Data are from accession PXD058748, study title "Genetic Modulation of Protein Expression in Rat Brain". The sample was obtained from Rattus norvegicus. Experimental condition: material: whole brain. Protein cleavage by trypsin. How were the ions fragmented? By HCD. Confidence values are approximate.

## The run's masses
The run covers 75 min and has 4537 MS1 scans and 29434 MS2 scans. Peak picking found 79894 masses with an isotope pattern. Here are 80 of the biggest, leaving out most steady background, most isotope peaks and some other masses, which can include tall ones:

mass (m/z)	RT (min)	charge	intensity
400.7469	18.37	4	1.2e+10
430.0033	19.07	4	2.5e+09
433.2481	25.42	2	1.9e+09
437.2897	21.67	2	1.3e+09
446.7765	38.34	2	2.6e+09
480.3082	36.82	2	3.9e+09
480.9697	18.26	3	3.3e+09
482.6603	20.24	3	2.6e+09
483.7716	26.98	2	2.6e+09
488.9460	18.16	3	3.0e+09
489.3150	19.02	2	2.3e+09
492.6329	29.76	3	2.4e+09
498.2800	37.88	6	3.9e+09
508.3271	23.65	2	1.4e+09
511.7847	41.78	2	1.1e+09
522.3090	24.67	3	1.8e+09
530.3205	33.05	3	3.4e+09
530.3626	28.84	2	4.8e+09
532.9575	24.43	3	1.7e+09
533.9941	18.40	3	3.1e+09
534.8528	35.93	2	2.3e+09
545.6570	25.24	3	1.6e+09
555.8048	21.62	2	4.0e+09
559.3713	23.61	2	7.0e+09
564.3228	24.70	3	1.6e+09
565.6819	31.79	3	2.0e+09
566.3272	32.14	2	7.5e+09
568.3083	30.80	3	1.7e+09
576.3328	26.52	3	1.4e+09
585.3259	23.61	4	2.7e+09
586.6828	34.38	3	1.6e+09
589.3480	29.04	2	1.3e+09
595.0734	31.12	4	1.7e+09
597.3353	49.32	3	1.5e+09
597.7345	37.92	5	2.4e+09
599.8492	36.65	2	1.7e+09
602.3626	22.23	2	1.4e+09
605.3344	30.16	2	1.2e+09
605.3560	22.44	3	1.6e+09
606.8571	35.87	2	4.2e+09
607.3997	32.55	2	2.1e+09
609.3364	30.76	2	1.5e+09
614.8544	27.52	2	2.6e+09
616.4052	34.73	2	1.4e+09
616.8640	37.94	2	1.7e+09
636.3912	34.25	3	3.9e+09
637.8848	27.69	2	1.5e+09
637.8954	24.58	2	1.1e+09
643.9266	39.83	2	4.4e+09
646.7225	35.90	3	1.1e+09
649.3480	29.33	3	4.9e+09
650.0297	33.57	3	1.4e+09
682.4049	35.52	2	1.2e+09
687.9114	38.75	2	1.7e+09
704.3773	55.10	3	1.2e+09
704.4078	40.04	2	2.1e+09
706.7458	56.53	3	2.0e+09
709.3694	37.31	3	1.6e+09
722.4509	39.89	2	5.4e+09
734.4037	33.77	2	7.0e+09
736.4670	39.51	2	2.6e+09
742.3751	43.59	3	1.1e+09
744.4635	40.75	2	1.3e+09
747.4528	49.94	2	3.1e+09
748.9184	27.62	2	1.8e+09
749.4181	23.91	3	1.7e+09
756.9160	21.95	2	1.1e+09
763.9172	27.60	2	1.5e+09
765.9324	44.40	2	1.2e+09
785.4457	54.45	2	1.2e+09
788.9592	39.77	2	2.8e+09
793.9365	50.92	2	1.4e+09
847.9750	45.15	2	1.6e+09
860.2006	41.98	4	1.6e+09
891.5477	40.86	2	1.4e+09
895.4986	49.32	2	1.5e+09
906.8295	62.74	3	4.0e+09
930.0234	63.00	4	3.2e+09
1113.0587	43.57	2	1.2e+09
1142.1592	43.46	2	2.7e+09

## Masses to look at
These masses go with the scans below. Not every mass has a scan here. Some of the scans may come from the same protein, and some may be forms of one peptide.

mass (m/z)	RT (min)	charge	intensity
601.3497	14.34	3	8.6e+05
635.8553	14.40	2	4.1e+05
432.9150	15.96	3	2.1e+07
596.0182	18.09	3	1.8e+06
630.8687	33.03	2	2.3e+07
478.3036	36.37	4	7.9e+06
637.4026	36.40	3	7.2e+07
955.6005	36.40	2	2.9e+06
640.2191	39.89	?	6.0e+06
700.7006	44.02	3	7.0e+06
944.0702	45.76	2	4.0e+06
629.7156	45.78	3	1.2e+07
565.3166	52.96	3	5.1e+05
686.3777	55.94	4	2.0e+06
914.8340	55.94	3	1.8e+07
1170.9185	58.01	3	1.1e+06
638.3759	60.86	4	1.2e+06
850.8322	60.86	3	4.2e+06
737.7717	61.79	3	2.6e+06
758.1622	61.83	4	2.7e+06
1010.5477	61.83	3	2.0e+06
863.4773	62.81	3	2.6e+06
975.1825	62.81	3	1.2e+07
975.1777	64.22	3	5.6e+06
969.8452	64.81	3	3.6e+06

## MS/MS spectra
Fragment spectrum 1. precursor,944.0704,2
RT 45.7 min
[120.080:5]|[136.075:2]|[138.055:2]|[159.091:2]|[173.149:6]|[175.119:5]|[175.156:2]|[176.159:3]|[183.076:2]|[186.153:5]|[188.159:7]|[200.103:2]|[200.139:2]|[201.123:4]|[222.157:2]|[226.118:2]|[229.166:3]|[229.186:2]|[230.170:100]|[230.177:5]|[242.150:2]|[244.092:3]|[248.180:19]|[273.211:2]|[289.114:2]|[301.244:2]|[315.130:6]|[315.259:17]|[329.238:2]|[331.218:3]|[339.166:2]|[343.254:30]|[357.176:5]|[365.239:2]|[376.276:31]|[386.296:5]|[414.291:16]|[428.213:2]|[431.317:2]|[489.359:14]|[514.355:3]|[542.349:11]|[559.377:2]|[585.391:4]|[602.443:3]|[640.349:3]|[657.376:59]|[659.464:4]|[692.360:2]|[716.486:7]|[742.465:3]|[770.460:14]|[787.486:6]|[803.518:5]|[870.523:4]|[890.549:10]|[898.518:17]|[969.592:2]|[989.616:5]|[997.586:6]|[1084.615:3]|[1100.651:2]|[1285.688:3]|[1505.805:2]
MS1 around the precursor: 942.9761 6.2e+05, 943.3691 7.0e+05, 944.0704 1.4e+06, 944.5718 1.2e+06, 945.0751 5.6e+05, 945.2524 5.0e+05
Match: (+229.16)-LAQDIQVSSGGILK(+229.16)
Reliability: high, 99%
From: Ectonucleoside triphosphate diphosphohydrolase 1 (Entpd1, P97687)
Explained peaks:
[120.080:5] n/a|[136.075:2] n/a|[138.055:2] n/a|[159.091:2] n/a|[173.149:6] n/a|[175.119:5] n/a|[175.156:2] n/a|[176.159:3] n/a|[183.076:2] n/a|[186.153:5] n/a|[188.159:7] n/a|[200.103:2] internal AQ|[200.139:2] n/a|[201.123:4] n/a|[222.157:2] n/a|[226.118:2] n/a|[229.166:3] n/a|[229.186:2] n/a|[230.170:100] whole tag|[230.177:5] n/a|[242.150:2] internal IQ|[244.092:3] internal QD|[248.180:19] n/a|[273.211:2] n/a|[289.114:2] internal SSGG|[301.244:2] n/a|[315.130:6] internal AQD|[315.259:17] a1|[329.238:2] n/a|[331.218:3] n/a|[339.166:2] n/a|[343.254:30] b1|[357.176:5] internal QDI|[365.239:2] n/a|[376.276:31] y1|[386.296:5] a2|[414.291:16] b2|[428.213:2] internal AQDI|[431.317:2] n/a|[489.359:14] y2|[514.355:3] a3|[542.349:11] b3|[559.377:2] n/a|[585.391:4] n/a|[602.443:3] y3|[640.349:3] b4-NH3|[657.376:59] b4|[659.464:4] y4|[692.360:2] n/a|[716.486:7] y5|[742.465:3] a5|[770.460:14] b5|[787.486:6] n/a|[803.518:5] y6|[870.523:4] a6|[890.549:10] y7|[898.518:17] b6|[969.592:2] a7|[989.616:5] y8|[997.586:6] b7|[1084.615:3] b8|[1100.651:2] y9-NH3|[1285.688:3] b11|[1505.805:2] n/a

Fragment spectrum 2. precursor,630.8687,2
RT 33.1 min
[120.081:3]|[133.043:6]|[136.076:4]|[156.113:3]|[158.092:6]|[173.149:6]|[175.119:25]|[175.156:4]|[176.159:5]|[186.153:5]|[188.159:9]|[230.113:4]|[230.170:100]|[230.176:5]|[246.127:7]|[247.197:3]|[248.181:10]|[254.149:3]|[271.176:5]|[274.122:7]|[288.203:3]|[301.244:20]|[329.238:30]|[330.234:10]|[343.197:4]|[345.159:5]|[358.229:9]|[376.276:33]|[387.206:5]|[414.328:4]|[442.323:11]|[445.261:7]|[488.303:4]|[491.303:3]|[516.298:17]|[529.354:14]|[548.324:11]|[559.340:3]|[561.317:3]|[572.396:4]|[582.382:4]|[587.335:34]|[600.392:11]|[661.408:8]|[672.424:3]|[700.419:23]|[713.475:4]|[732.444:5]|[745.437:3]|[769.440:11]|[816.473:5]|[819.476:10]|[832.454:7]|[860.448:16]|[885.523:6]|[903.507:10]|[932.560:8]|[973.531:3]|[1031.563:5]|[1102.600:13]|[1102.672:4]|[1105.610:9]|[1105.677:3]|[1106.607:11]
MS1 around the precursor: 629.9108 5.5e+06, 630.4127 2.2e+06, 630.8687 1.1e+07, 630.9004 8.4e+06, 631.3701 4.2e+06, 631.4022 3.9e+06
Match: (+229.16)-QSAALC(+57.02)LLR
Reliability: high, 99%
From: AP-2 complex subunit alpha-2 (Ap2a2, P18484)
Explained peaks:
[120.081:3] n/a|[133.043:6] Imm-C(cam)|[136.076:4] n/a|[156.113:3] n/a|[158.092:6] y1-NH3|[173.149:6] n/a|[175.119:25] y1|[175.156:4] n/a|[176.159:5] n/a|[186.153:5] n/a|[188.159:9] n/a|[230.113:4] internal SAA|[230.170:100] whole tag|[230.176:5] n/a|[246.127:7] n/a|[247.197:3] n/a|[248.181:10] n/a|[254.149:3] n/a|[271.176:5] y2-NH3|[274.122:7] n/a|[288.203:3] y2|[301.244:20] n/a|[329.238:30] n/a|[330.234:10] a1|[343.197:4] internal SAAL|[345.159:5] internal ALC(+57.02)|[358.229:9] b1|[376.276:33] n/a|[387.206:5] internal LC(+57.02)L|[414.328:4] n/a|[442.323:11] n/a|[445.261:7] b2|[488.303:4] a3|[491.303:3] n/a|[516.298:17] b3|[529.354:14] n/a|[548.324:11] n/a|[559.340:3] a4|[561.317:3] y4|[572.396:4] n/a|[582.382:4] n/a|[587.335:34] b4|[600.392:11] n/a|[661.408:8] n/a|[672.424:3] a5|[700.419:23] b5|[713.475:4] n/a|[732.444:5] n/a|[745.437:3] y6|[769.440:11] n/a|[816.473:5] y7|[819.476:10] n/a|[832.454:7] a6|[860.448:16] b6|[885.523:6] n/a|[903.507:10] y8|[932.560:8] n/a|[973.531:3] b7|[1031.563:5] n/a|[1102.600:13] n/a|[1102.672:4] n/a|[1105.610:9] n/a|[1105.677:3] n/a|[1106.607:11] n/a

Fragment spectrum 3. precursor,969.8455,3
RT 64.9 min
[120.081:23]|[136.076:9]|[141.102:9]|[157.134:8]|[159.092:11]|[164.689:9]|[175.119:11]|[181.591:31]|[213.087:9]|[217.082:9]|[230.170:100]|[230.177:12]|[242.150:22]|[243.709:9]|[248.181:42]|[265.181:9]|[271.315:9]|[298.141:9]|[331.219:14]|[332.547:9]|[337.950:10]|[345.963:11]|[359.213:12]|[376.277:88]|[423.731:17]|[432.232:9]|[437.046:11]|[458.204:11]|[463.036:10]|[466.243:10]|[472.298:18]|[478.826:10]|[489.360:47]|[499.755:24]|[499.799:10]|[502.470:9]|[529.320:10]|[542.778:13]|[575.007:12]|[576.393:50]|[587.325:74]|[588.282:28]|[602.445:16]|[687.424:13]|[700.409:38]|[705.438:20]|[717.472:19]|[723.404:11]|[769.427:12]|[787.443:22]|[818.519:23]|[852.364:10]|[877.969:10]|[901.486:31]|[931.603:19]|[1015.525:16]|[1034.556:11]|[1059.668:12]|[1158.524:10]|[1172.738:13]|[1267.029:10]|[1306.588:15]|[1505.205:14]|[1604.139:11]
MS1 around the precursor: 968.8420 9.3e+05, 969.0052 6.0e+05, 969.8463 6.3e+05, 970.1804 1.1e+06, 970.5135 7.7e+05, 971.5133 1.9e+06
Match: (+229.16)-ELDLSNNC(+57.02)MGDTGVLQLLESLK(+229.16)
Reliability: high, 99%
From: a variant or close relative of Ribonuclease inhibitor (Rnh1, P29315)
Explained peaks:
[120.081:23] n/a|[136.076:9] n/a|[141.102:9] n/a|[157.134:8] n/a|[159.092:11] n/a|[164.689:9] n/a|[175.119:11] n/a|[181.591:31] n/a|[213.087:9] n/a|[217.082:9] internal DT|[230.170:100] whole tag|[230.177:12] n/a|[242.150:22] internal LQ|[243.709:9] n/a|[248.181:42] n/a|[265.181:9] n/a|[271.315:9] n/a|[298.141:9] n/a|[331.219:14] a1|[332.547:9] n/a|[337.950:10] n/a|[345.963:11] n/a|[359.213:12] b1|[376.277:88] y1|[423.731:17] n/a|[432.232:9] n/a|[437.046:11] n/a|[458.204:11] n/a|[463.036:10] n/a|[466.243:10] n/a|[472.298:18] b2|[478.826:10] n/a|[489.360:47] y2|[499.755:24] n/a|[499.799:10] n/a|[502.470:9] n/a|[529.320:10] n/a|[542.778:13] n/a|[575.007:12] n/a|[576.393:50] y3|[587.325:74] b3|[588.282:28] n/a|[602.445:16] n/a|[687.424:13] y4-H2O|[700.409:38] b4|[705.438:20] y4|[717.472:19] n/a|[723.404:11] n/a|[769.427:12] b5-H2O|[787.443:22] b5|[818.519:23] y5|[852.364:10] n/a|[877.969:10] n/a|[901.486:31] b6|[931.603:19] y6|[1015.525:16] b7|[1034.556:11] n/a|[1059.668:12] y7|[1158.524:10] b8-NH3|[1172.738:13] y8|[1267.029:10] n/a|[1306.588:15] b9|[1505.205:14] n/a|[1604.139:11] n/a

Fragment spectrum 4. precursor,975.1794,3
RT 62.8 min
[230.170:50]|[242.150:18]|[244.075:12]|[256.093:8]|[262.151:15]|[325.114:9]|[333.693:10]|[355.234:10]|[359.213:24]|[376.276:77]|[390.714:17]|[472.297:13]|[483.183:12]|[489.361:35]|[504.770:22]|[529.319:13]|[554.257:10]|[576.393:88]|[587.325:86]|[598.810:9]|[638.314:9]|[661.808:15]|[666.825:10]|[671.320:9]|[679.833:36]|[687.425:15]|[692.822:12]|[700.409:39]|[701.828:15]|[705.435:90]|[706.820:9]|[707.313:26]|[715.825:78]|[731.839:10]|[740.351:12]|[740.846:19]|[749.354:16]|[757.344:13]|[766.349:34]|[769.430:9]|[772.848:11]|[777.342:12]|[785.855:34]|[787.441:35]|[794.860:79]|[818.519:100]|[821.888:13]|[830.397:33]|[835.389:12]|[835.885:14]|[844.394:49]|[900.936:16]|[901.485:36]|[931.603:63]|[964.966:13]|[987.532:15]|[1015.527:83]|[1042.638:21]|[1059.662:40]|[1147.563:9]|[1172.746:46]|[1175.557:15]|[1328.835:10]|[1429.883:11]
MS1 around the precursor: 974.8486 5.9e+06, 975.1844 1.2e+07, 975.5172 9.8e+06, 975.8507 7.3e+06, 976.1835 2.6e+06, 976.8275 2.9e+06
Relative to scan 3, the neutral mass is about 16.00 Da heavier. Recurring here: scan 3's y1, y2, y3, y4, y5, y6, y7 and y8.
Match: (+229.16)-ELDLSNNC(+57.02)M(+15.99)GDTGVLQLLESLK(+229.16)
Reliability: high, 99%
From: a variant or close relative of Ribonuclease inhibitor (Rnh1, P29315)
Explained peaks:
[230.170:50] whole tag|[242.150:18] internal LQ|[244.075:12] n/a|[256.093:8] n/a|[262.151:15] n/a|[325.114:9] n/a|[333.693:10] n/a|[355.234:10] internal LQL|[359.213:24] b1|[376.276:77] y1|[390.714:17] n/a|[472.297:13] b2|[483.183:12] n/a|[489.361:35] y2|[504.770:22] n/a|[529.319:13] n/a|[554.257:10] n/a|[576.393:88] y3|[587.325:86] b3|[598.810:9] n/a|[638.314:9] n/a|[661.808:15] n/a|[666.825:10] n/a|[671.320:9] n/a|[679.833:36] n/a|[687.425:15] y4-H2O|[692.822:12] n/a|[700.409:39] b4|[701.828:15] n/a|[705.435:90] y4|[706.820:9] n/a|[707.313:26] n/a|[715.825:78] n/a|[731.839:10] n/a|[740.351:12] n/a|[740.846:19] n/a|[749.354:16] n/a|[757.344:13] n/a|[766.349:34] n/a|[769.430:9] b5-H2O|[772.848:11] n/a|[777.342:12] n/a|[785.855:34] n/a|[787.441:35] b5|[794.860:79] n/a|[818.519:100] y5|[821.888:13] n/a|[830.397:33] n/a|[835.389:12] n/a|[835.885:14] n/a|[844.394:49] n/a|[900.936:16] n/a|[901.485:36] b6|[931.603:63] y6|[964.966:13] n/a|[987.532:15] a7|[1015.527:83] b7|[1042.638:21] y7-NH3|[1059.662:40] y7|[1147.563:9] a8|[1172.746:46] y8|[1175.557:15] b8|[1328.835:10] y10|[1429.883:11] y11

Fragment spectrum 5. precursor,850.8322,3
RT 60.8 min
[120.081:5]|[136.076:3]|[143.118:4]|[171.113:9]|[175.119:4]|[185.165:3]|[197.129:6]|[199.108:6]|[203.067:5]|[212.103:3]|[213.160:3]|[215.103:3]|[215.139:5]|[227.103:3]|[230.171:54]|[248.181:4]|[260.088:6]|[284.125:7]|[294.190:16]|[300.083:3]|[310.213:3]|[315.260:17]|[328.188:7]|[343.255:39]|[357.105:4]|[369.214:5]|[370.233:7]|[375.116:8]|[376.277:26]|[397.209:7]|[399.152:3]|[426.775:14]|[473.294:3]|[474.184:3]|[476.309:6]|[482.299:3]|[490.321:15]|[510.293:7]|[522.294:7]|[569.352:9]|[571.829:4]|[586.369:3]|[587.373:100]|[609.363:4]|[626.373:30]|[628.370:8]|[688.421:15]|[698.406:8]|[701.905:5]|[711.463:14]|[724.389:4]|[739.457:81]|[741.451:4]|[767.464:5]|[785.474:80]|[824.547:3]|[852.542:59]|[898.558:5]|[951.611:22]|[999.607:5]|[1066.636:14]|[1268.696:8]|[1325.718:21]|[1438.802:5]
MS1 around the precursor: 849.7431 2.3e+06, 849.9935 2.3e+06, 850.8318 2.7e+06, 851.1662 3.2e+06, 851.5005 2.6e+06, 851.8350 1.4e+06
Match: (+229.16)-IPEGILVDSDGLITIPTPNK(+229.16)
Reliability: high, 99%
From: Elongation factor-like GTPase 1 (Efl1, A6JCK4)
Explained peaks:
[120.081:5] n/a|[136.076:3] n/a|[143.118:4] internal GI-CO|[171.113:9] internal GI|[175.119:4] n/a|[185.165:3] internal LV-CO|[197.129:6] internal IT-H2O|[199.108:6] internal PT|[203.067:5] internal DS|[212.103:3] internal PN|[213.160:3] internal LV|[215.103:3] internal VD|[215.139:5] internal IT|[227.103:3] internal PE|[230.171:54] whole tag|[248.181:4] n/a|[260.088:6] internal SDG|[284.125:7] internal PEG|[294.190:16] y3²⁺|[300.083:3] n/a|[310.213:3] n/a|[315.260:17] a1|[328.188:7] internal LVD|[343.255:39] b1|[357.105:4] n/a|[369.214:5] n/a|[370.233:7] n/a|[375.116:8] internal DSDG|[376.277:26] y1|[397.209:7] internal PEGI|[399.152:3] n/a|[426.775:14] n/a|[473.294:3] y2-NH3|[474.184:3] n/a|[476.309:6] n/a|[482.299:3] n/a|[490.321:15] y2|[510.293:7] internal PEGIL|[522.294:7] n/a|[569.352:9] b3|[571.829:4] n/a|[586.369:3] n/a|[587.373:100] y3|[609.363:4] internal PEGILV|[626.373:30] b4|[628.370:8] n/a|[688.421:15] y4|[698.406:8] n/a|[701.905:5] n/a|[711.463:14] a5|[724.389:4] n/a|[739.457:81] b5|[741.451:4] n/a|[767.464:5] y5-H2O|[785.474:80] y5|[824.547:3] a6|[852.542:59] b6|[898.558:5] y6|[951.611:22] b7|[999.607:5] y7|[1066.636:14] b8|[1268.696:8] b10|[1325.718:21] b11|[1438.802:5] b12

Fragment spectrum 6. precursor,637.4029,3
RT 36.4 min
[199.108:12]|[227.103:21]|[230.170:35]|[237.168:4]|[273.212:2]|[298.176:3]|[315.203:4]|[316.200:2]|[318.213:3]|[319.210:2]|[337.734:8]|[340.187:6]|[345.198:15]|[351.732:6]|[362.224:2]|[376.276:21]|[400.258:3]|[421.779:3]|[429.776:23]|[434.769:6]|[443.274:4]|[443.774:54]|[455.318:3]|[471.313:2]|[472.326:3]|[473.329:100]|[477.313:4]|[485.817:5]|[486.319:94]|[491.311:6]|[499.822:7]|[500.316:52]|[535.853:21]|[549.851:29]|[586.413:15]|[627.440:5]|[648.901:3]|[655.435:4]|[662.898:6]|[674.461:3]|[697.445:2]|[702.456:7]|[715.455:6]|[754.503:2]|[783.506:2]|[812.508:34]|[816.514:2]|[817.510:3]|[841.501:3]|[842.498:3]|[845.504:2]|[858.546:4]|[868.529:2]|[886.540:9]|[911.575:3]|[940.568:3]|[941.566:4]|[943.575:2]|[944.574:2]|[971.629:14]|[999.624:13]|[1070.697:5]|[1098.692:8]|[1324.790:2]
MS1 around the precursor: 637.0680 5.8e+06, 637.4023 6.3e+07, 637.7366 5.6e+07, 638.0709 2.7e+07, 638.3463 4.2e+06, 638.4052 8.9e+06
Match: (+229.16)-DK(+229.16)PSLVPELPK(+229.16)
Reliability: high, 99%
From: Chondroitin sulfate proteoglycan 5 (Cspg5, Q9ERQ6)
Explained peaks:
[199.108:12] internal PE-CO|[227.103:21] internal PE|[230.170:35] whole tag|[237.168:4] y2²⁺|[273.212:2] n/a|[298.176:3] internal PSL|[315.203:4] n/a|[316.200:2] n/a|[318.213:3] n/a|[319.210:2] n/a|[337.734:8] n/a|[340.187:6] internal PEL|[345.198:15] b1|[351.732:6] b2²⁺|[362.224:2] n/a|[376.276:21] y1|[400.258:3] b3²⁺|[421.779:3] n/a|[429.776:23] n/a|[434.769:6] b4-H2O²⁺|[443.274:4] n/a|[443.774:54] b4²⁺|[455.318:3] y2-H2O|[471.313:2] n/a|[472.326:3] n/a|[473.329:100] y2|[477.313:4] n/a|[485.817:5] n/a|[486.319:94] n/a|[491.311:6] b5-H2O²⁺|[499.822:7] n/a|[500.316:52] b5²⁺|[535.853:21] n/a|[549.851:29] b6²⁺|[586.413:15] y3|[627.440:5] n/a|[648.901:3] n/a|[655.435:4] internal K(+229.16)PSL|[662.898:6] b8²⁺|[674.461:3] a2|[697.445:2] y4-H2O|[702.456:7] b2|[715.455:6] y4|[754.503:2] n/a|[783.506:2] y10²⁺|[812.508:34] y5|[816.514:2] n/a|[817.510:3] n/a|[841.501:3] n/a|[842.498:3] n/a|[845.504:2] n/a|[858.546:4] a4|[868.529:2] b4-H2O|[886.540:9] b4|[911.575:3] y6|[940.568:3] n/a|[941.566:4] n/a|[943.575:2] n/a|[944.574:2] n/a|[971.629:14] a5|[999.624:13] b5|[1070.697:5] a6|[1098.692:8] b6|[1324.790:2] b8

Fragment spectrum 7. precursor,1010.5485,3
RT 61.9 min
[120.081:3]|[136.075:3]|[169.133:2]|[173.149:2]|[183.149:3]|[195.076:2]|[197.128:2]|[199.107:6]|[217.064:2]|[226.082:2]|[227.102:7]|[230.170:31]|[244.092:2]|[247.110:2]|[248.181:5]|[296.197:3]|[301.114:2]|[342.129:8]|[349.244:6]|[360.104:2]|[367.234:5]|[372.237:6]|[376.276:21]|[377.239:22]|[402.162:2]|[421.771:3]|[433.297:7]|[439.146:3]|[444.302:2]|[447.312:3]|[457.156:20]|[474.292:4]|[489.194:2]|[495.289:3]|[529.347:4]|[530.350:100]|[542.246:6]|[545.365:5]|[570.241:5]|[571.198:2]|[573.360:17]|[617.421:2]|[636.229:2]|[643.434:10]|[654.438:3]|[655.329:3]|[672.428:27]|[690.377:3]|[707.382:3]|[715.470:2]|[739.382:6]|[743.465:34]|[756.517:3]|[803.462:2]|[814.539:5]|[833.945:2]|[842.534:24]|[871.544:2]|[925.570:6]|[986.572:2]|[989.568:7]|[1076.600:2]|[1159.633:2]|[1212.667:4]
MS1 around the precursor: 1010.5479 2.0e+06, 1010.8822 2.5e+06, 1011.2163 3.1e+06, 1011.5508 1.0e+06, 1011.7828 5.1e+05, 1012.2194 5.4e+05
Match: (+229.16)-FPVVAVM(+15.99)STGNELLNPEDDLLPGK(+229.16)
Reliability: high, 99%
From: Gephyrin (Gphn, Q03555)
Explained peaks:
[120.081:3] Imm-F|[136.075:3] n/a|[169.133:2] internal PV-CO|[173.149:2] n/a|[183.149:3] n/a|[195.076:2] n/a|[197.128:2] internal PV|[199.107:6] internal PE-CO|[217.064:2] n/a|[226.082:2] internal NE-H2O|[227.102:7] internal PE|[230.170:31] whole tag|[244.092:2] internal NE|[247.110:2] internal VM(+15.99)|[248.181:5] n/a|[296.197:3] internal PVV|[301.114:2] internal GNE|[342.129:8] internal PED|[349.244:6] a1|[360.104:2] internal EDD|[367.234:5] internal PVVA|[372.237:6] n/a|[376.276:21] y1|[377.239:22] b1|[402.162:2] internal TGNE|[421.771:3] n/a|[433.297:7] y2|[439.146:3] n/a|[444.302:2] n/a|[447.312:3] n/a|[457.156:20] internal PEDD|[474.292:4] b2|[489.194:2] n/a|[495.289:3] n/a|[529.347:4] n/a|[530.350:100] y3|[542.246:6] n/a|[545.365:5] a3|[570.241:5] internal PEDDL|[571.198:2] n/a|[573.360:17] b3|[617.421:2] n/a|[636.229:2] n/a|[643.434:10] y4|[654.438:3] n/a|[655.329:3] n/a|[672.428:27] b4|[690.377:3] n/a|[707.382:3] n/a|[715.470:2] a5|[739.382:6] n/a|[743.465:34] b5|[756.517:3] y5|[803.462:2] n/a|[814.539:5] a6|[833.945:2] n/a|[842.534:24] b6|[871.544:2] y6|[925.570:6] b7-CH4SO|[986.572:2] y7|[989.568:7] b7|[1076.600:2] b8|[1159.633:2] b9-H2O|[1212.667:4] y9

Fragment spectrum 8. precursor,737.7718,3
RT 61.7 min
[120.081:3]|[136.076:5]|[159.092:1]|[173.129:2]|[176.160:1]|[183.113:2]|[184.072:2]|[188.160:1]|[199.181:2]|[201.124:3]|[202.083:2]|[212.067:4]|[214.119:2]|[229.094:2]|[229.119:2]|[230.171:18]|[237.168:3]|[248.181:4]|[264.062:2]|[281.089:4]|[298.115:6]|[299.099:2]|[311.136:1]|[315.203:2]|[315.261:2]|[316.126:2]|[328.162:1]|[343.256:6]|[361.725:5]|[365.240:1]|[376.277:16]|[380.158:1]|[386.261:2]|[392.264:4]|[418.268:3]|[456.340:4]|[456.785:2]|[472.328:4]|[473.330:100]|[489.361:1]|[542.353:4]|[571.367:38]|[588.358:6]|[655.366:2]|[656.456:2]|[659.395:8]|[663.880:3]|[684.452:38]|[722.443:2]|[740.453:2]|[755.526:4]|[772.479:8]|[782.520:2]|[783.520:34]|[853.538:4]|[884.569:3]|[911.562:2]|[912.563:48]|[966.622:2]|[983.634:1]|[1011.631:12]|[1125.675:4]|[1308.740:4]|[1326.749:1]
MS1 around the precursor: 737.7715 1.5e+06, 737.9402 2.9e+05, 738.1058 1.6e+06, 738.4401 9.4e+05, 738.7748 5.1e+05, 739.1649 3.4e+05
Match: (+229.16)-LLDLVEVNNSILADPK(+229.16)
Reliability: high, 99%
From: Methionyl-tRNA formyltransferase, mitochondrial (Mtfmt, Q5I0C5)
Explained peaks:
[120.081:3] n/a|[136.076:5] n/a|[159.092:1] n/a|[173.129:2] internal SI-CO|[176.160:1] n/a|[183.113:2] internal SI-H2O|[184.072:2] internal NS-H2O|[188.160:1] n/a|[199.181:2] n/a|[201.124:3] internal SI|[202.083:2] internal NS|[212.067:4] n/a|[214.119:2] internal VN|[229.094:2] internal NN|[229.119:2] internal LD|[230.171:18] whole tag|[237.168:3] y2²⁺|[248.181:4] n/a|[264.062:2] n/a|[281.089:4] n/a|[298.115:6] internal NNS-H2O|[299.099:2] n/a|[311.136:1] n/a|[315.203:2] n/a|[315.261:2] a1|[316.126:2] internal NNS|[328.162:1] internal VNN|[343.256:6] b1|[361.725:5] n/a|[365.240:1] n/a|[376.277:16] y1|[380.158:1] n/a|[386.261:2] n/a|[392.264:4] n/a|[418.268:3] n/a|[456.340:4] b2|[456.785:2] n/a|[472.328:4] n/a|[473.330:100] y2|[489.361:1] n/a|[542.353:4] n/a|[571.367:38] b3|[588.358:6] y3|[655.366:2] n/a|[656.456:2] a4|[659.395:8] y4|[663.880:3] n/a|[684.452:38] b4|[722.443:2] n/a|[740.453:2] n/a|[755.526:4] a5|[772.479:8] y5|[782.520:2] n/a|[783.520:34] b5|[853.538:4] n/a|[884.569:3] a6|[911.562:2] n/a|[912.563:48] b6|[966.622:2] n/a|[983.634:1] a7|[1011.631:12] b7|[1125.675:4] b8|[1308.740:4] b10-H2O|[1326.749:1] b10

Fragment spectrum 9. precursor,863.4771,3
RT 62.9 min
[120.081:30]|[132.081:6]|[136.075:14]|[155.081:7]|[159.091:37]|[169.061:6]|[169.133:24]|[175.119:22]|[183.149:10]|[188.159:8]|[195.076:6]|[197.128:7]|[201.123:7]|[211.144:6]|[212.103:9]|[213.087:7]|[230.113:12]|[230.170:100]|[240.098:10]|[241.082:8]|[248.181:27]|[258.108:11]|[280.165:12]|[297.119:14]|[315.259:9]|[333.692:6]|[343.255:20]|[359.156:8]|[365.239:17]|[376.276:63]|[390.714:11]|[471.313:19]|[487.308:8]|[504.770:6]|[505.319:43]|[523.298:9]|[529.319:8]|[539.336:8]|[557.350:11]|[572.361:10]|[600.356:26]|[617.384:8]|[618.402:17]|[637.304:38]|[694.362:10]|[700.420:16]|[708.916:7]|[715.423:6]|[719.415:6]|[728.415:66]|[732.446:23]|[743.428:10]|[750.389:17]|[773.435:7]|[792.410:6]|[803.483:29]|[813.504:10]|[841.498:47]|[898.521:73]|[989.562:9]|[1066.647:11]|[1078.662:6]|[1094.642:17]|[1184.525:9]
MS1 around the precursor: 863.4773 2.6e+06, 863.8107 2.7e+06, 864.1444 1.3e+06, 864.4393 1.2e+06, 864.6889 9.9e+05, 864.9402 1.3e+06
Match: (+229.16)-LQEQLGPVTQEFWANLEK(+229.16)
Reliability: high, 99%
From: Apolipoprotein A-I (Apoa1, P04639)
Explained peaks:
[120.081:30] Imm-F|[132.081:6] n/a|[136.075:14] n/a|[155.081:7] internal GP|[159.091:37] Imm-W|[169.061:6] n/a|[169.133:24] internal PV-CO|[175.119:22] n/a|[183.149:10] n/a|[188.159:8] n/a|[195.076:6] n/a|[197.128:7] internal PV|[201.123:7] internal VT|[211.144:6] n/a|[212.103:9] internal TQ-H2O|[213.087:7] n/a|[230.113:12] internal TQ|[230.170:100] whole tag|[240.098:10] internal QE-H2O|[241.082:8] n/a|[248.181:27] n/a|[258.108:11] internal QE|[280.165:12] n/a|[297.119:14] n/a|[315.259:9] a1|[333.692:6] n/a|[343.255:20] b1|[359.156:8] internal TQE|[365.239:17] n/a|[376.276:63] y1|[390.714:11] n/a|[471.313:19] b2|[487.308:8] y2-H2O|[504.770:6] n/a|[505.319:43] y2|[523.298:9] n/a|[529.319:8] n/a|[539.336:8] n/a|[557.350:11] n/a|[572.361:10] a3|[600.356:26] b3|[617.384:8] n/a|[618.402:17] y3|[637.304:38] n/a|[694.362:10] n/a|[700.420:16] a4|[708.916:7] n/a|[715.423:6] y4-NH3|[719.415:6] n/a|[728.415:66] b4|[732.446:23] y4|[743.428:10] n/a|[750.389:17] n/a|[773.435:7] n/a|[792.410:6] n/a|[803.483:29] y5|[813.504:10] a5|[841.498:47] b5|[898.521:73] b6|[989.562:9] y6|[1066.647:11] a8|[1078.662:6] n/a|[1094.642:17] b8|[1184.525:9] n/a

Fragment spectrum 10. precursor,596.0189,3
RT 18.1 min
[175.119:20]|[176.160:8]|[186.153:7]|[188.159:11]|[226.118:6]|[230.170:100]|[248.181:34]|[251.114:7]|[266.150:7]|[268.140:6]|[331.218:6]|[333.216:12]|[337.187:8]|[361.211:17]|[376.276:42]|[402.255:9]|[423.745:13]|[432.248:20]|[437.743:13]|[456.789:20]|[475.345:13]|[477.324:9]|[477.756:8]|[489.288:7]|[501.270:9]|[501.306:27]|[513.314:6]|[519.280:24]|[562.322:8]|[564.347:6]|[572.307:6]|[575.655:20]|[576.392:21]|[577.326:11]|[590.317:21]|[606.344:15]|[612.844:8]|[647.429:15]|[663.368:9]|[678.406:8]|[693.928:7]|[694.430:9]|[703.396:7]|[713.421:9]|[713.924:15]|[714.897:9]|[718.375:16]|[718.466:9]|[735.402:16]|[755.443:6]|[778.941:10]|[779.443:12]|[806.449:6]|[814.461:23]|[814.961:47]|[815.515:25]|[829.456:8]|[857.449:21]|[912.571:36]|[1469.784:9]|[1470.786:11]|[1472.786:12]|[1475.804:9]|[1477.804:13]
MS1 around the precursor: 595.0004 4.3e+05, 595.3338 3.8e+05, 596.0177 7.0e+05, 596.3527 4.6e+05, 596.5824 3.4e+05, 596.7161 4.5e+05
Match: (+229.16)-MASAQRPPAATVK(+229.16)
Reliability: high, 99%
From: DNA polymerase delta subunit 3 (Pold3, A0A8I6G366)
Explained peaks:
[175.119:20] n/a|[176.160:8] n/a|[186.153:7] n/a|[188.159:11] n/a|[226.118:6] n/a|[230.170:100] whole tag|[248.181:34] n/a|[251.114:7] n/a|[266.150:7] internal PPA|[268.140:6] n/a|[331.218:6] n/a|[333.216:12] a1|[337.187:8] internal PPAA|[361.211:17] b1|[376.276:42] y1|[402.255:9] n/a|[423.745:13] n/a|[432.248:20] b2|[437.743:13] b6²⁺|[456.789:20] y7²⁺|[475.345:13] y2|[477.324:9] n/a|[477.756:8] b7-NH3²⁺|[489.288:7] n/a|[501.270:9] b3-H2O|[501.306:27] n/a|[513.314:6] n/a|[519.280:24] b3|[562.322:8] a4|[564.347:6] n/a|[572.307:6] b4-H2O|[575.655:20] n/a|[576.392:21] y3|[577.326:11] n/a|[590.317:21] b4|[606.344:15] n/a|[612.844:8] n/a|[647.429:15] y4|[663.368:9] n/a|[678.406:8] n/a|[693.928:7] n/a|[694.430:9] n/a|[703.396:7] n/a|[713.421:9] y12²⁺|[713.924:15] y12²⁺ 13C|[714.897:9] n/a|[718.375:16] b5|[718.466:9] y5|[735.402:16] n/a|[755.443:6] n/a|[778.941:10] n/a|[779.443:12] n/a|[806.449:6] n/a|[814.461:23] n/a|[814.961:47] n/a|[815.515:25] y6|[829.456:8] n/a|[857.449:21] b6-NH3|[912.571:36] y7|[1469.784:9] n/a|[1470.786:11] n/a|[1472.786:12] n/a|[1475.804:9] n/a|[1477.804:13] n/a

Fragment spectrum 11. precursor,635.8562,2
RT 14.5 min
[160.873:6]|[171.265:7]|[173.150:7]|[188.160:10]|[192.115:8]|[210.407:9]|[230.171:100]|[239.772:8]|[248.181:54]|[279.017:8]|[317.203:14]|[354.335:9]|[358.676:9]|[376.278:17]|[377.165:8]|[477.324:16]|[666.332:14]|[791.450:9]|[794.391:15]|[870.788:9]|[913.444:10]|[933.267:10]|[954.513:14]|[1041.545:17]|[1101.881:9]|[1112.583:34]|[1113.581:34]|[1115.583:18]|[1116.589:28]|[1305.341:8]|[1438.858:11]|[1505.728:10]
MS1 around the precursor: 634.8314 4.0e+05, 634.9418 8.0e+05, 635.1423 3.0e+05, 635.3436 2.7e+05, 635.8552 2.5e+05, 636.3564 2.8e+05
Match: (+229.16)-SYGEQTK(+229.16)
Reliability: high, 98%
From: Insulin-like growth factor-binding protein 5 (Igfbp5, P24594)
Explained peaks:
[160.873:6] n/a|[171.265:7] n/a|[173.150:7] n/a|[188.160:10] n/a|[192.115:8] n/a|[210.407:9] n/a|[230.171:100] whole tag|[239.772:8] n/a|[248.181:54] n/a|[279.017:8] n/a|[317.203:14] b1|[354.335:9] n/a|[358.676:9] n/a|[376.278:17] y1|[377.165:8] n/a|[477.324:16] y2|[666.332:14] b4|[791.450:9] y5|[794.391:15] b5|[870.788:9] n/a|[913.444:10] n/a|[933.267:10] n/a|[954.513:14] y6|[1041.545:17] n/a|[1101.881:9] n/a|[1112.583:34] n/a|[1113.581:34] n/a|[1115.583:18] n/a|[1116.589:28] n/a|[1305.341:8] n/a|[1438.858:11] n/a|[1505.728:10] n/a

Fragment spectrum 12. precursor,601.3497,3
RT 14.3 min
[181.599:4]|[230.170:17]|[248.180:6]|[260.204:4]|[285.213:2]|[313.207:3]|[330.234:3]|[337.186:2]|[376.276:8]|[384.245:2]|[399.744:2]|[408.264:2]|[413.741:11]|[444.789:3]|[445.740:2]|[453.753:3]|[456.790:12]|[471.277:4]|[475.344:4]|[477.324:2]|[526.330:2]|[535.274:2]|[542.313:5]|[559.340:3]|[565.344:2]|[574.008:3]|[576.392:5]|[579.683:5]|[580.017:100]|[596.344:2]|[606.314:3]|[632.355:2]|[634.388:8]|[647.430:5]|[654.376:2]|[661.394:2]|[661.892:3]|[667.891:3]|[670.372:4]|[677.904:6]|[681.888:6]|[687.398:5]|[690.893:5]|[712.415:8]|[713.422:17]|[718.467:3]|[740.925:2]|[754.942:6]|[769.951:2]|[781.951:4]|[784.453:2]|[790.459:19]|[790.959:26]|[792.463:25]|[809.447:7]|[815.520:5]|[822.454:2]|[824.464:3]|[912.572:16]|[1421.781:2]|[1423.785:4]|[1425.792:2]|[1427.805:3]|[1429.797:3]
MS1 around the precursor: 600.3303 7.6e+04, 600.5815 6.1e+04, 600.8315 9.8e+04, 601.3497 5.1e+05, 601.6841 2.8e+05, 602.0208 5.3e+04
Relative to scan 10, this peptide measures about 15.99 Da heavier. Recurring here: that scan's y2, y3, y4, y5, y6, y7, y7²⁺ and y12²⁺. Shifted by that mass, divided by the ion's charge: scan 10's b3 to 535.274, b4 to 606.314, b6²⁺ to 445.740.
Match: (+229.16)-M(+15.99)ASAQRPPAATVK(+229.16)
Reliability: high, 99%
From: DNA polymerase delta subunit 3 (Pold3, A0A8I6G366)
Explained peaks:
[181.599:4] n/a|[230.170:17] whole tag|[248.180:6] n/a|[260.204:4] n/a|[285.213:2] n/a|[313.207:3] n/a|[330.234:3] n/a|[337.186:2] internal PPAA|[376.276:8] y1|[384.245:2] b2-CH4SO|[399.744:2] n/a|[408.264:2] y6²⁺|[413.741:11] n/a|[444.789:3] n/a|[445.740:2] b6²⁺|[453.753:3] n/a|[456.790:12] y7²⁺|[471.277:4] b3-CH4SO|[475.344:4] y2|[477.324:2] n/a|[526.330:2] y8-NH3²⁺|[535.274:2] b3|[542.313:5] b4-CH4SO|[559.340:3] n/a|[565.344:2] n/a|[574.008:3] n/a|[576.392:5] y3|[579.683:5] n/a|[580.017:100] precursor-CH4SO³⁺|[596.344:2] n/a|[606.314:3] b4|[632.355:2] n/a|[634.388:8] y10²⁺|[647.430:5] y4|[654.376:2] n/a|[661.394:2] n/a|[661.892:3] n/a|[667.891:3] n/a|[670.372:4] b5-CH4SO|[677.904:6] y11²⁺|[681.888:6] n/a|[687.398:5] n/a|[690.893:5] n/a|[712.415:8] n/a|[713.422:17] y12²⁺|[718.467:3] y5|[740.925:2] n/a|[754.942:6] n/a|[769.951:2] n/a|[781.951:4] n/a|[784.453:2] n/a|[790.459:19] n/a|[790.959:26] n/a|[792.463:25] n/a|[809.447:7] n/a|[815.520:5] y6|[822.454:2] n/a|[824.464:3] n/a|[912.572:16] y7|[1421.781:2] n/a|[1423.785:4] n/a|[1425.792:2] n/a|[1427.805:3] n/a|[1429.797:3] n/a

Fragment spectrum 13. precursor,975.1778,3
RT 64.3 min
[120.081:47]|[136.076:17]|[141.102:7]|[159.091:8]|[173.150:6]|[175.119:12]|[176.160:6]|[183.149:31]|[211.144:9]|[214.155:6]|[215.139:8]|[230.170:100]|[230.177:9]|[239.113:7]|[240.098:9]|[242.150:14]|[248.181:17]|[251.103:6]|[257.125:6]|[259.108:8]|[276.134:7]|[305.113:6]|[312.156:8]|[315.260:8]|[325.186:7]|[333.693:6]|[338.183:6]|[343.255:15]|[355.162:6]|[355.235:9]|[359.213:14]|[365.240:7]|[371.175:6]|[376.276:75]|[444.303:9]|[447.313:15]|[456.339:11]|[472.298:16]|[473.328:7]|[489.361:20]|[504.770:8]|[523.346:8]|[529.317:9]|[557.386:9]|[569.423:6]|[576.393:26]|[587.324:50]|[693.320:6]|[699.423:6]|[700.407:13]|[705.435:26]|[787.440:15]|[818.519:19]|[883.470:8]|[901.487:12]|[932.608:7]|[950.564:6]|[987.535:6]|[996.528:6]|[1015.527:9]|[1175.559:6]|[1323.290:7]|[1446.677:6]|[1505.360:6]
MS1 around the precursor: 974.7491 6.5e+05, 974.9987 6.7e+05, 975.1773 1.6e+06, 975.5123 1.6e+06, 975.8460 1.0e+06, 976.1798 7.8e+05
Same precursor as scan 4. The peaks in common include that scan's b6, b7, b8, y1, y2, y3, y4 and y5.
Match: (+229.16)-ELDLSNNC(+57.02)M(+15.99)GDTGVLQLLESLK(+229.16)
Reliability: high, 99%
From: a variant or close relative of Ribonuclease inhibitor (Rnh1, P29315)
Explained peaks:
[120.081:47] n/a|[136.076:17] n/a|[141.102:7] n/a|[159.091:8] n/a|[173.150:6] n/a|[175.119:12] n/a|[176.160:6] n/a|[183.149:31] n/a|[211.144:9] n/a|[214.155:6] n/a|[215.139:8] n/a|[230.170:100] whole tag|[230.177:9] n/a|[239.113:7] n/a|[240.098:9] n/a|[242.150:14] n/a|[248.181:17] n/a|[251.103:6] n/a|[257.125:6] n/a|[259.108:8] n/a|[276.134:7] n/a|[305.113:6] n/a|[312.156:8] n/a|[315.260:8] n/a|[325.186:7] n/a|[333.693:6] n/a|[338.183:6] n/a|[343.255:15] n/a|[355.162:6] n/a|[355.235:9] internal LQL|[359.213:14] b1|[365.240:7] n/a|[371.175:6] n/a|[376.276:75] y1|[444.303:9] a2|[447.313:15] n/a|[456.339:11] n/a|[472.298:16] b2|[473.328:7] n/a|[489.361:20] y2|[504.770:8] n/a|[523.346:8] n/a|[529.317:9] n/a|[557.386:9] n/a|[569.423:6] n/a|[576.393:26] y3|[587.324:50] b3|[693.320:6] n/a|[699.423:6] n/a|[700.407:13] b4|[705.435:26] y4|[787.440:15] b5|[818.519:19] y5|[883.470:8] b6-H2O|[901.487:12] b6|[932.608:7] n/a|[950.564:6] n/a|[987.535:6] a7|[996.528:6] n/a|[1015.527:9] b7|[1175.559:6] b8|[1323.290:7] n/a|[1446.677:6] n/a|[1505.360:6] n/a

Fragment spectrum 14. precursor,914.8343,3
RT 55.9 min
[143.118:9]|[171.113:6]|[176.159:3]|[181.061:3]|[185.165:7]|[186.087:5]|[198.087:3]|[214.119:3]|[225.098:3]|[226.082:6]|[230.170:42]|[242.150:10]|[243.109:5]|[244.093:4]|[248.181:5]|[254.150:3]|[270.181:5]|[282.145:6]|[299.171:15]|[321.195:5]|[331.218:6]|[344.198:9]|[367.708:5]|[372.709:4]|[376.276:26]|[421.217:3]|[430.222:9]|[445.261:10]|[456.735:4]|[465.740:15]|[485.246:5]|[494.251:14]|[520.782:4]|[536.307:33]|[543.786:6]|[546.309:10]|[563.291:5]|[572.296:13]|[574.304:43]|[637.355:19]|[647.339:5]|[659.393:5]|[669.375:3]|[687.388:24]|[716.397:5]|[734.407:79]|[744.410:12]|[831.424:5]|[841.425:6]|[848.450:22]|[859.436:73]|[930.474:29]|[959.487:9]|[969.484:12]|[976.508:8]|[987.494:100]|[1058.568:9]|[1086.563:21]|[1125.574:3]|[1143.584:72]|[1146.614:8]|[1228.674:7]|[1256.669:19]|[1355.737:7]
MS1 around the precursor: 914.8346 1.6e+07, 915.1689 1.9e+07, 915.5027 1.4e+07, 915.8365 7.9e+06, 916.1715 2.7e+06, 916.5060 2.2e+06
Match: (+229.16)-TNELGDAGVGLVLQGLQNPTC(+57.02)K(+229.16)
Reliability: high, 99%
From: Ribonuclease inhibitor (Rnh1, P29315)
Explained peaks:
[143.118:9] internal LG-CO|[171.113:6] internal LG|[176.159:3] n/a|[181.061:3] n/a|[185.165:7] n/a|[186.087:5] internal QG|[198.087:3] n/a|[214.119:3] internal GVG|[225.098:3] n/a|[226.082:6] internal NE-H2O|[230.170:42] whole tag|[242.150:10] internal LQ|[243.109:5] internal QN|[244.093:4] internal NE|[248.181:5] n/a|[254.150:3] n/a|[270.181:5] internal VGL|[282.145:6] n/a|[299.171:15] internal LQG|[321.195:5] n/a|[331.218:6] b1|[344.198:9] n/a|[367.708:5] y4²⁺|[372.709:4] n/a|[376.276:26] y1|[421.217:3] n/a|[430.222:9] n/a|[445.261:10] b2|[456.735:4] n/a|[465.740:15] n/a|[485.246:5] n/a|[494.251:14] n/a|[520.782:4] n/a|[536.307:33] y2|[543.786:6] n/a|[546.309:10] a3|[563.291:5] n/a|[572.296:13] n/a|[574.304:43] b3|[637.355:19] y3|[647.339:5] n/a|[659.393:5] a4|[669.375:3] b4-H2O|[687.388:24] b4|[716.397:5] y4-H2O|[734.407:79] y4|[744.410:12] b5|[831.424:5] y5-NH3|[841.425:6] b6-H2O|[848.450:22] y5|[859.436:73] b6|[930.474:29] b7|[959.487:9] y6-NH3|[969.484:12] b8-H2O|[976.508:8] y6|[987.494:100] b8|[1058.568:9] a9|[1086.563:21] b9|[1125.574:3] b10-H2O|[1143.584:72] b10|[1146.614:8] y8|[1228.674:7] a11|[1256.669:19] b11|[1355.737:7] b12

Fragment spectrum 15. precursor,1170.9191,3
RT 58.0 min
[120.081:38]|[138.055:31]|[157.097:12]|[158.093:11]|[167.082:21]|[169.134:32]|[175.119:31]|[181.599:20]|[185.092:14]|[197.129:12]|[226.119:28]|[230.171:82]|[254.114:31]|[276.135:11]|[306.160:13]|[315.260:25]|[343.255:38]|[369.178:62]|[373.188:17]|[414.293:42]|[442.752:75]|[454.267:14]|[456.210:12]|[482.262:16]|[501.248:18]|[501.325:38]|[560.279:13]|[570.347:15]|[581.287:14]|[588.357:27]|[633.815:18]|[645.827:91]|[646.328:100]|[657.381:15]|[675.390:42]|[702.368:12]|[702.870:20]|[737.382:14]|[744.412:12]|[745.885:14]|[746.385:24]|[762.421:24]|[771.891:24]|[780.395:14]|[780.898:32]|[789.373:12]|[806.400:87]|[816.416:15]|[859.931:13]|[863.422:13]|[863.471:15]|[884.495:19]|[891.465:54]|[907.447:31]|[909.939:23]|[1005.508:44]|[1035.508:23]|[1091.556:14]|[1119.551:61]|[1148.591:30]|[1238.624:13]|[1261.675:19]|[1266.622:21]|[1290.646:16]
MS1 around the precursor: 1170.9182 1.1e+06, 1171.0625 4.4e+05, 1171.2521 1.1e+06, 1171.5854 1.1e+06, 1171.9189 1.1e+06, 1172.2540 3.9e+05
Match: (+229.16)-IASSSSENNFLSGSPSSPVGDILQTPQFQMR
Reliability: high, 99%
From: Nuclear mitotic apparatus protein 1 (Numa1, F1LW91)
Explained peaks:
[120.081:38] Imm-F|[138.055:31] n/a|[157.097:12] internal VG|[158.093:11] y1-NH3|[167.082:21] internal SP-H2O|[169.134:32] internal PV-CO|[175.119:31] y1|[181.599:20] n/a|[185.092:14] internal SP|[197.129:12] internal PV|[226.119:28] internal PQ|[230.171:82] whole tag|[254.114:31] n/a|[276.135:11] internal QF|[306.160:13] y2|[315.260:25] a1|[343.255:38] b1|[369.178:62] internal PSSP|[373.188:17] internal PQF|[414.293:42] b2|[442.752:75] n/a|[454.267:14] n/a|[456.210:12] n/a|[482.262:16] internal PVGDI|[501.248:18] internal PQFQ|[501.325:38] b3|[560.279:13] n/a|[570.347:15] b4-H2O|[581.287:14] y4|[588.357:27] b4|[633.815:18] n/a|[645.827:91] n/a|[646.328:100] n/a|[657.381:15] b5-H2O|[675.390:42] b5|[702.368:12] n/a|[702.870:20] n/a|[737.382:14] n/a|[744.412:12] b6-H2O|[745.885:14] n/a|[746.385:24] n/a|[762.421:24] b6|[771.891:24] n/a|[780.395:14] n/a|[780.898:32] n/a|[789.373:12] y6-NH3|[806.400:87] y6|[816.416:15] n/a|[859.931:13] n/a|[863.422:13] n/a|[863.471:15] a7|[884.495:19] n/a|[891.465:54] b7|[907.447:31] y7|[909.939:23] n/a|[1005.508:44] b8|[1035.508:23] y8|[1091.556:14] a9|[1119.551:61] b9|[1148.591:30] y9|[1238.624:13] a10|[1261.675:19] y10|[1266.622:21] b10|[1290.646:16] n/a

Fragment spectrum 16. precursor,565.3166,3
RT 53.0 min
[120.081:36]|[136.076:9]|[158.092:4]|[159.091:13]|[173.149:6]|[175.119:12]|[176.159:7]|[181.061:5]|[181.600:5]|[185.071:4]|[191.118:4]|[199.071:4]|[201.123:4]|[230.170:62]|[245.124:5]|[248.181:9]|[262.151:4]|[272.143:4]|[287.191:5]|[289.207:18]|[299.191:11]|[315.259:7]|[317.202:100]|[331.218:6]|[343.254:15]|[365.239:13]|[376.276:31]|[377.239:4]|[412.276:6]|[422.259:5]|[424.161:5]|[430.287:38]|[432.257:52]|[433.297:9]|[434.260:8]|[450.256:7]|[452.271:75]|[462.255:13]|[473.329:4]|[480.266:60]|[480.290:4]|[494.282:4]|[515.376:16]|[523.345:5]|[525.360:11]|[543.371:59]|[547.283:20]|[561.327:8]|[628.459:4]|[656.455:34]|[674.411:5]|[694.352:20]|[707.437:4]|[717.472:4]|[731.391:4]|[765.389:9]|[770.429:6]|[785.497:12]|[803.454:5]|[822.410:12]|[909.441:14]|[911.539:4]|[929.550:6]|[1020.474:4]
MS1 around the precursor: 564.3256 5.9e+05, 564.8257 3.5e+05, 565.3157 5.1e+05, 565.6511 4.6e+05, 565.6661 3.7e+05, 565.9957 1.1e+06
Match: (+229.16)-ISILESGAFDGLSR
Reliability: high, 99%
From: Leucine-rich repeats and immunoglobulin-like domains 1 (Lrig1, M0RB60)
Explained peaks:
[120.081:36] Imm-F|[136.076:9] n/a|[158.092:4] y1-NH3|[159.091:13] n/a|[173.149:6] n/a|[175.119:12] y1|[176.159:7] n/a|[181.061:5] n/a|[181.600:5] n/a|[185.071:4] n/a|[191.118:4] n/a|[199.071:4] n/a|[201.123:4] internal SI|[230.170:62] whole tag|[245.124:5] y2-NH3|[248.181:9] n/a|[262.151:4] y2|[272.143:4] n/a|[287.191:5] n/a|[289.207:18] n/a|[299.191:11] n/a|[315.259:7] a1|[317.202:100] n/a|[331.218:6] n/a|[343.254:15] b1|[365.239:13] n/a|[376.276:31] n/a|[377.239:4] n/a|[412.276:6] b2-H2O|[422.259:5] n/a|[424.161:5] n/a|[430.287:38] b2|[432.257:52] y4|[433.297:9] n/a|[434.260:8] n/a|[450.256:7] n/a|[452.271:75] n/a|[462.255:13] n/a|[473.329:4] n/a|[480.266:60] n/a|[480.290:4] n/a|[494.282:4] n/a|[515.376:16] a3|[523.345:5] n/a|[525.360:11] b3-H2O|[543.371:59] b3|[547.283:20] y5|[561.327:8] n/a|[628.459:4] a4|[656.455:34] b4|[674.411:5] n/a|[694.352:20] y6|[707.437:4] n/a|[717.472:4] n/a|[731.391:4] n/a|[765.389:9] y7|[770.429:6] n/a|[785.497:12] b5|[803.454:5] n/a|[822.410:12] y8|[909.441:14] y9|[911.539:4] b7-H2O|[929.550:6] b7|[1020.474:4] y10-H2O

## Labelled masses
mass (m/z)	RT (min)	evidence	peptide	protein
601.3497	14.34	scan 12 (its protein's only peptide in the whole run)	(+229.16)-M(+15.99)ASAQRPPAATVK(+229.16)	Pold3 (rests on one peptide)
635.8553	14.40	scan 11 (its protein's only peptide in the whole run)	(+229.16)-SYGEQTK(+229.16)	Igfbp5 (rests on one peptide)
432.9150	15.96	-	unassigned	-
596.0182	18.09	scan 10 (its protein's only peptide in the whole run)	(+229.16)-MASAQRPPAATVK(+229.16)	Pold3 (rests on one peptide)
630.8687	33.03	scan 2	(+229.16)-QSAALC(+57.02)LLR	Ap2a2
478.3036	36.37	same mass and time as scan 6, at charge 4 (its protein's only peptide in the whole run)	(+229.16)-DK(+229.16)PSLVPELPK(+229.16)	Cspg5 (rests on one peptide)
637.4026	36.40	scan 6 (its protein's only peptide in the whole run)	(+229.16)-DK(+229.16)PSLVPELPK(+229.16)	Cspg5 (rests on one peptide)
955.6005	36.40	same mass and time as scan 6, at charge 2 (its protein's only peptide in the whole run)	(+229.16)-DK(+229.16)PSLVPELPK(+229.16)	Cspg5 (rests on one peptide)
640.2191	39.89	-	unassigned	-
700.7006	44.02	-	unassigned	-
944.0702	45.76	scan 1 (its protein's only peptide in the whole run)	(+229.16)-LAQDIQVSSGGILK(+229.16)	Entpd1 (rests on one peptide)
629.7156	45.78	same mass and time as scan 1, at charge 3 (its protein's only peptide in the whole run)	(+229.16)-LAQDIQVSSGGILK(+229.16)	Entpd1 (rests on one peptide)
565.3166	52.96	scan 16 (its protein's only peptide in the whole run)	(+229.16)-ISILESGAFDGLSR	Lrig1 (rests on one peptide)
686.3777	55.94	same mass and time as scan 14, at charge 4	(+229.16)-TNELGDAGVGLVLQGLQNPTC(+57.02)K(+229.16)	Rnh1
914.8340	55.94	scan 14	(+229.16)-TNELGDAGVGLVLQGLQNPTC(+57.02)K(+229.16)	Rnh1
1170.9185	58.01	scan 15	(+229.16)-IASSSSENNFLSGSPSSPVGDILQTPQFQMR	Numa1
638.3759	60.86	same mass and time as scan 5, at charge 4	(+229.16)-IPEGILVDSDGLITIPTPNK(+229.16)	Efl1
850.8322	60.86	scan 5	(+229.16)-IPEGILVDSDGLITIPTPNK(+229.16)	Efl1
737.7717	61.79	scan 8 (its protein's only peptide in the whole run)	(+229.16)-LLDLVEVNNSILADPK(+229.16)	Mtfmt (rests on one peptide)
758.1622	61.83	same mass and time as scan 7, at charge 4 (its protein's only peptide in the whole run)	(+229.16)-FPVVAVM(+15.99)STGNELLNPEDDLLPGK(+229.16)	Gphn (rests on one peptide)
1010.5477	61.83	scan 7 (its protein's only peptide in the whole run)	(+229.16)-FPVVAVM(+15.99)STGNELLNPEDDLLPGK(+229.16)	Gphn (rests on one peptide)
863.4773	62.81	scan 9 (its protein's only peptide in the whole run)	(+229.16)-LQEQLGPVTQEFWANLEK(+229.16)	Apoa1 (rests on one peptide)
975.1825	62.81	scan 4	(+229.16)-ELDLSNNC(+57.02)M(+15.99)GDTGVLQLLESLK(+229.16)	a variant or close relative of Rnh1
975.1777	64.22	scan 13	(+229.16)-ELDLSNNC(+57.02)M(+15.99)GDTGVLQLLESLK(+229.16)	a variant or close relative of Rnh1
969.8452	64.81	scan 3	(+229.16)-ELDLSNNC(+57.02)MGDTGVLQLLESLK(+229.16)	a variant or close relative of Rnh1

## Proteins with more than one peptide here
- Scans 3, 4, 13 and 14: 2 peptides of Ribonuclease inhibitor (Rnh1, P29315) or of its close relatives.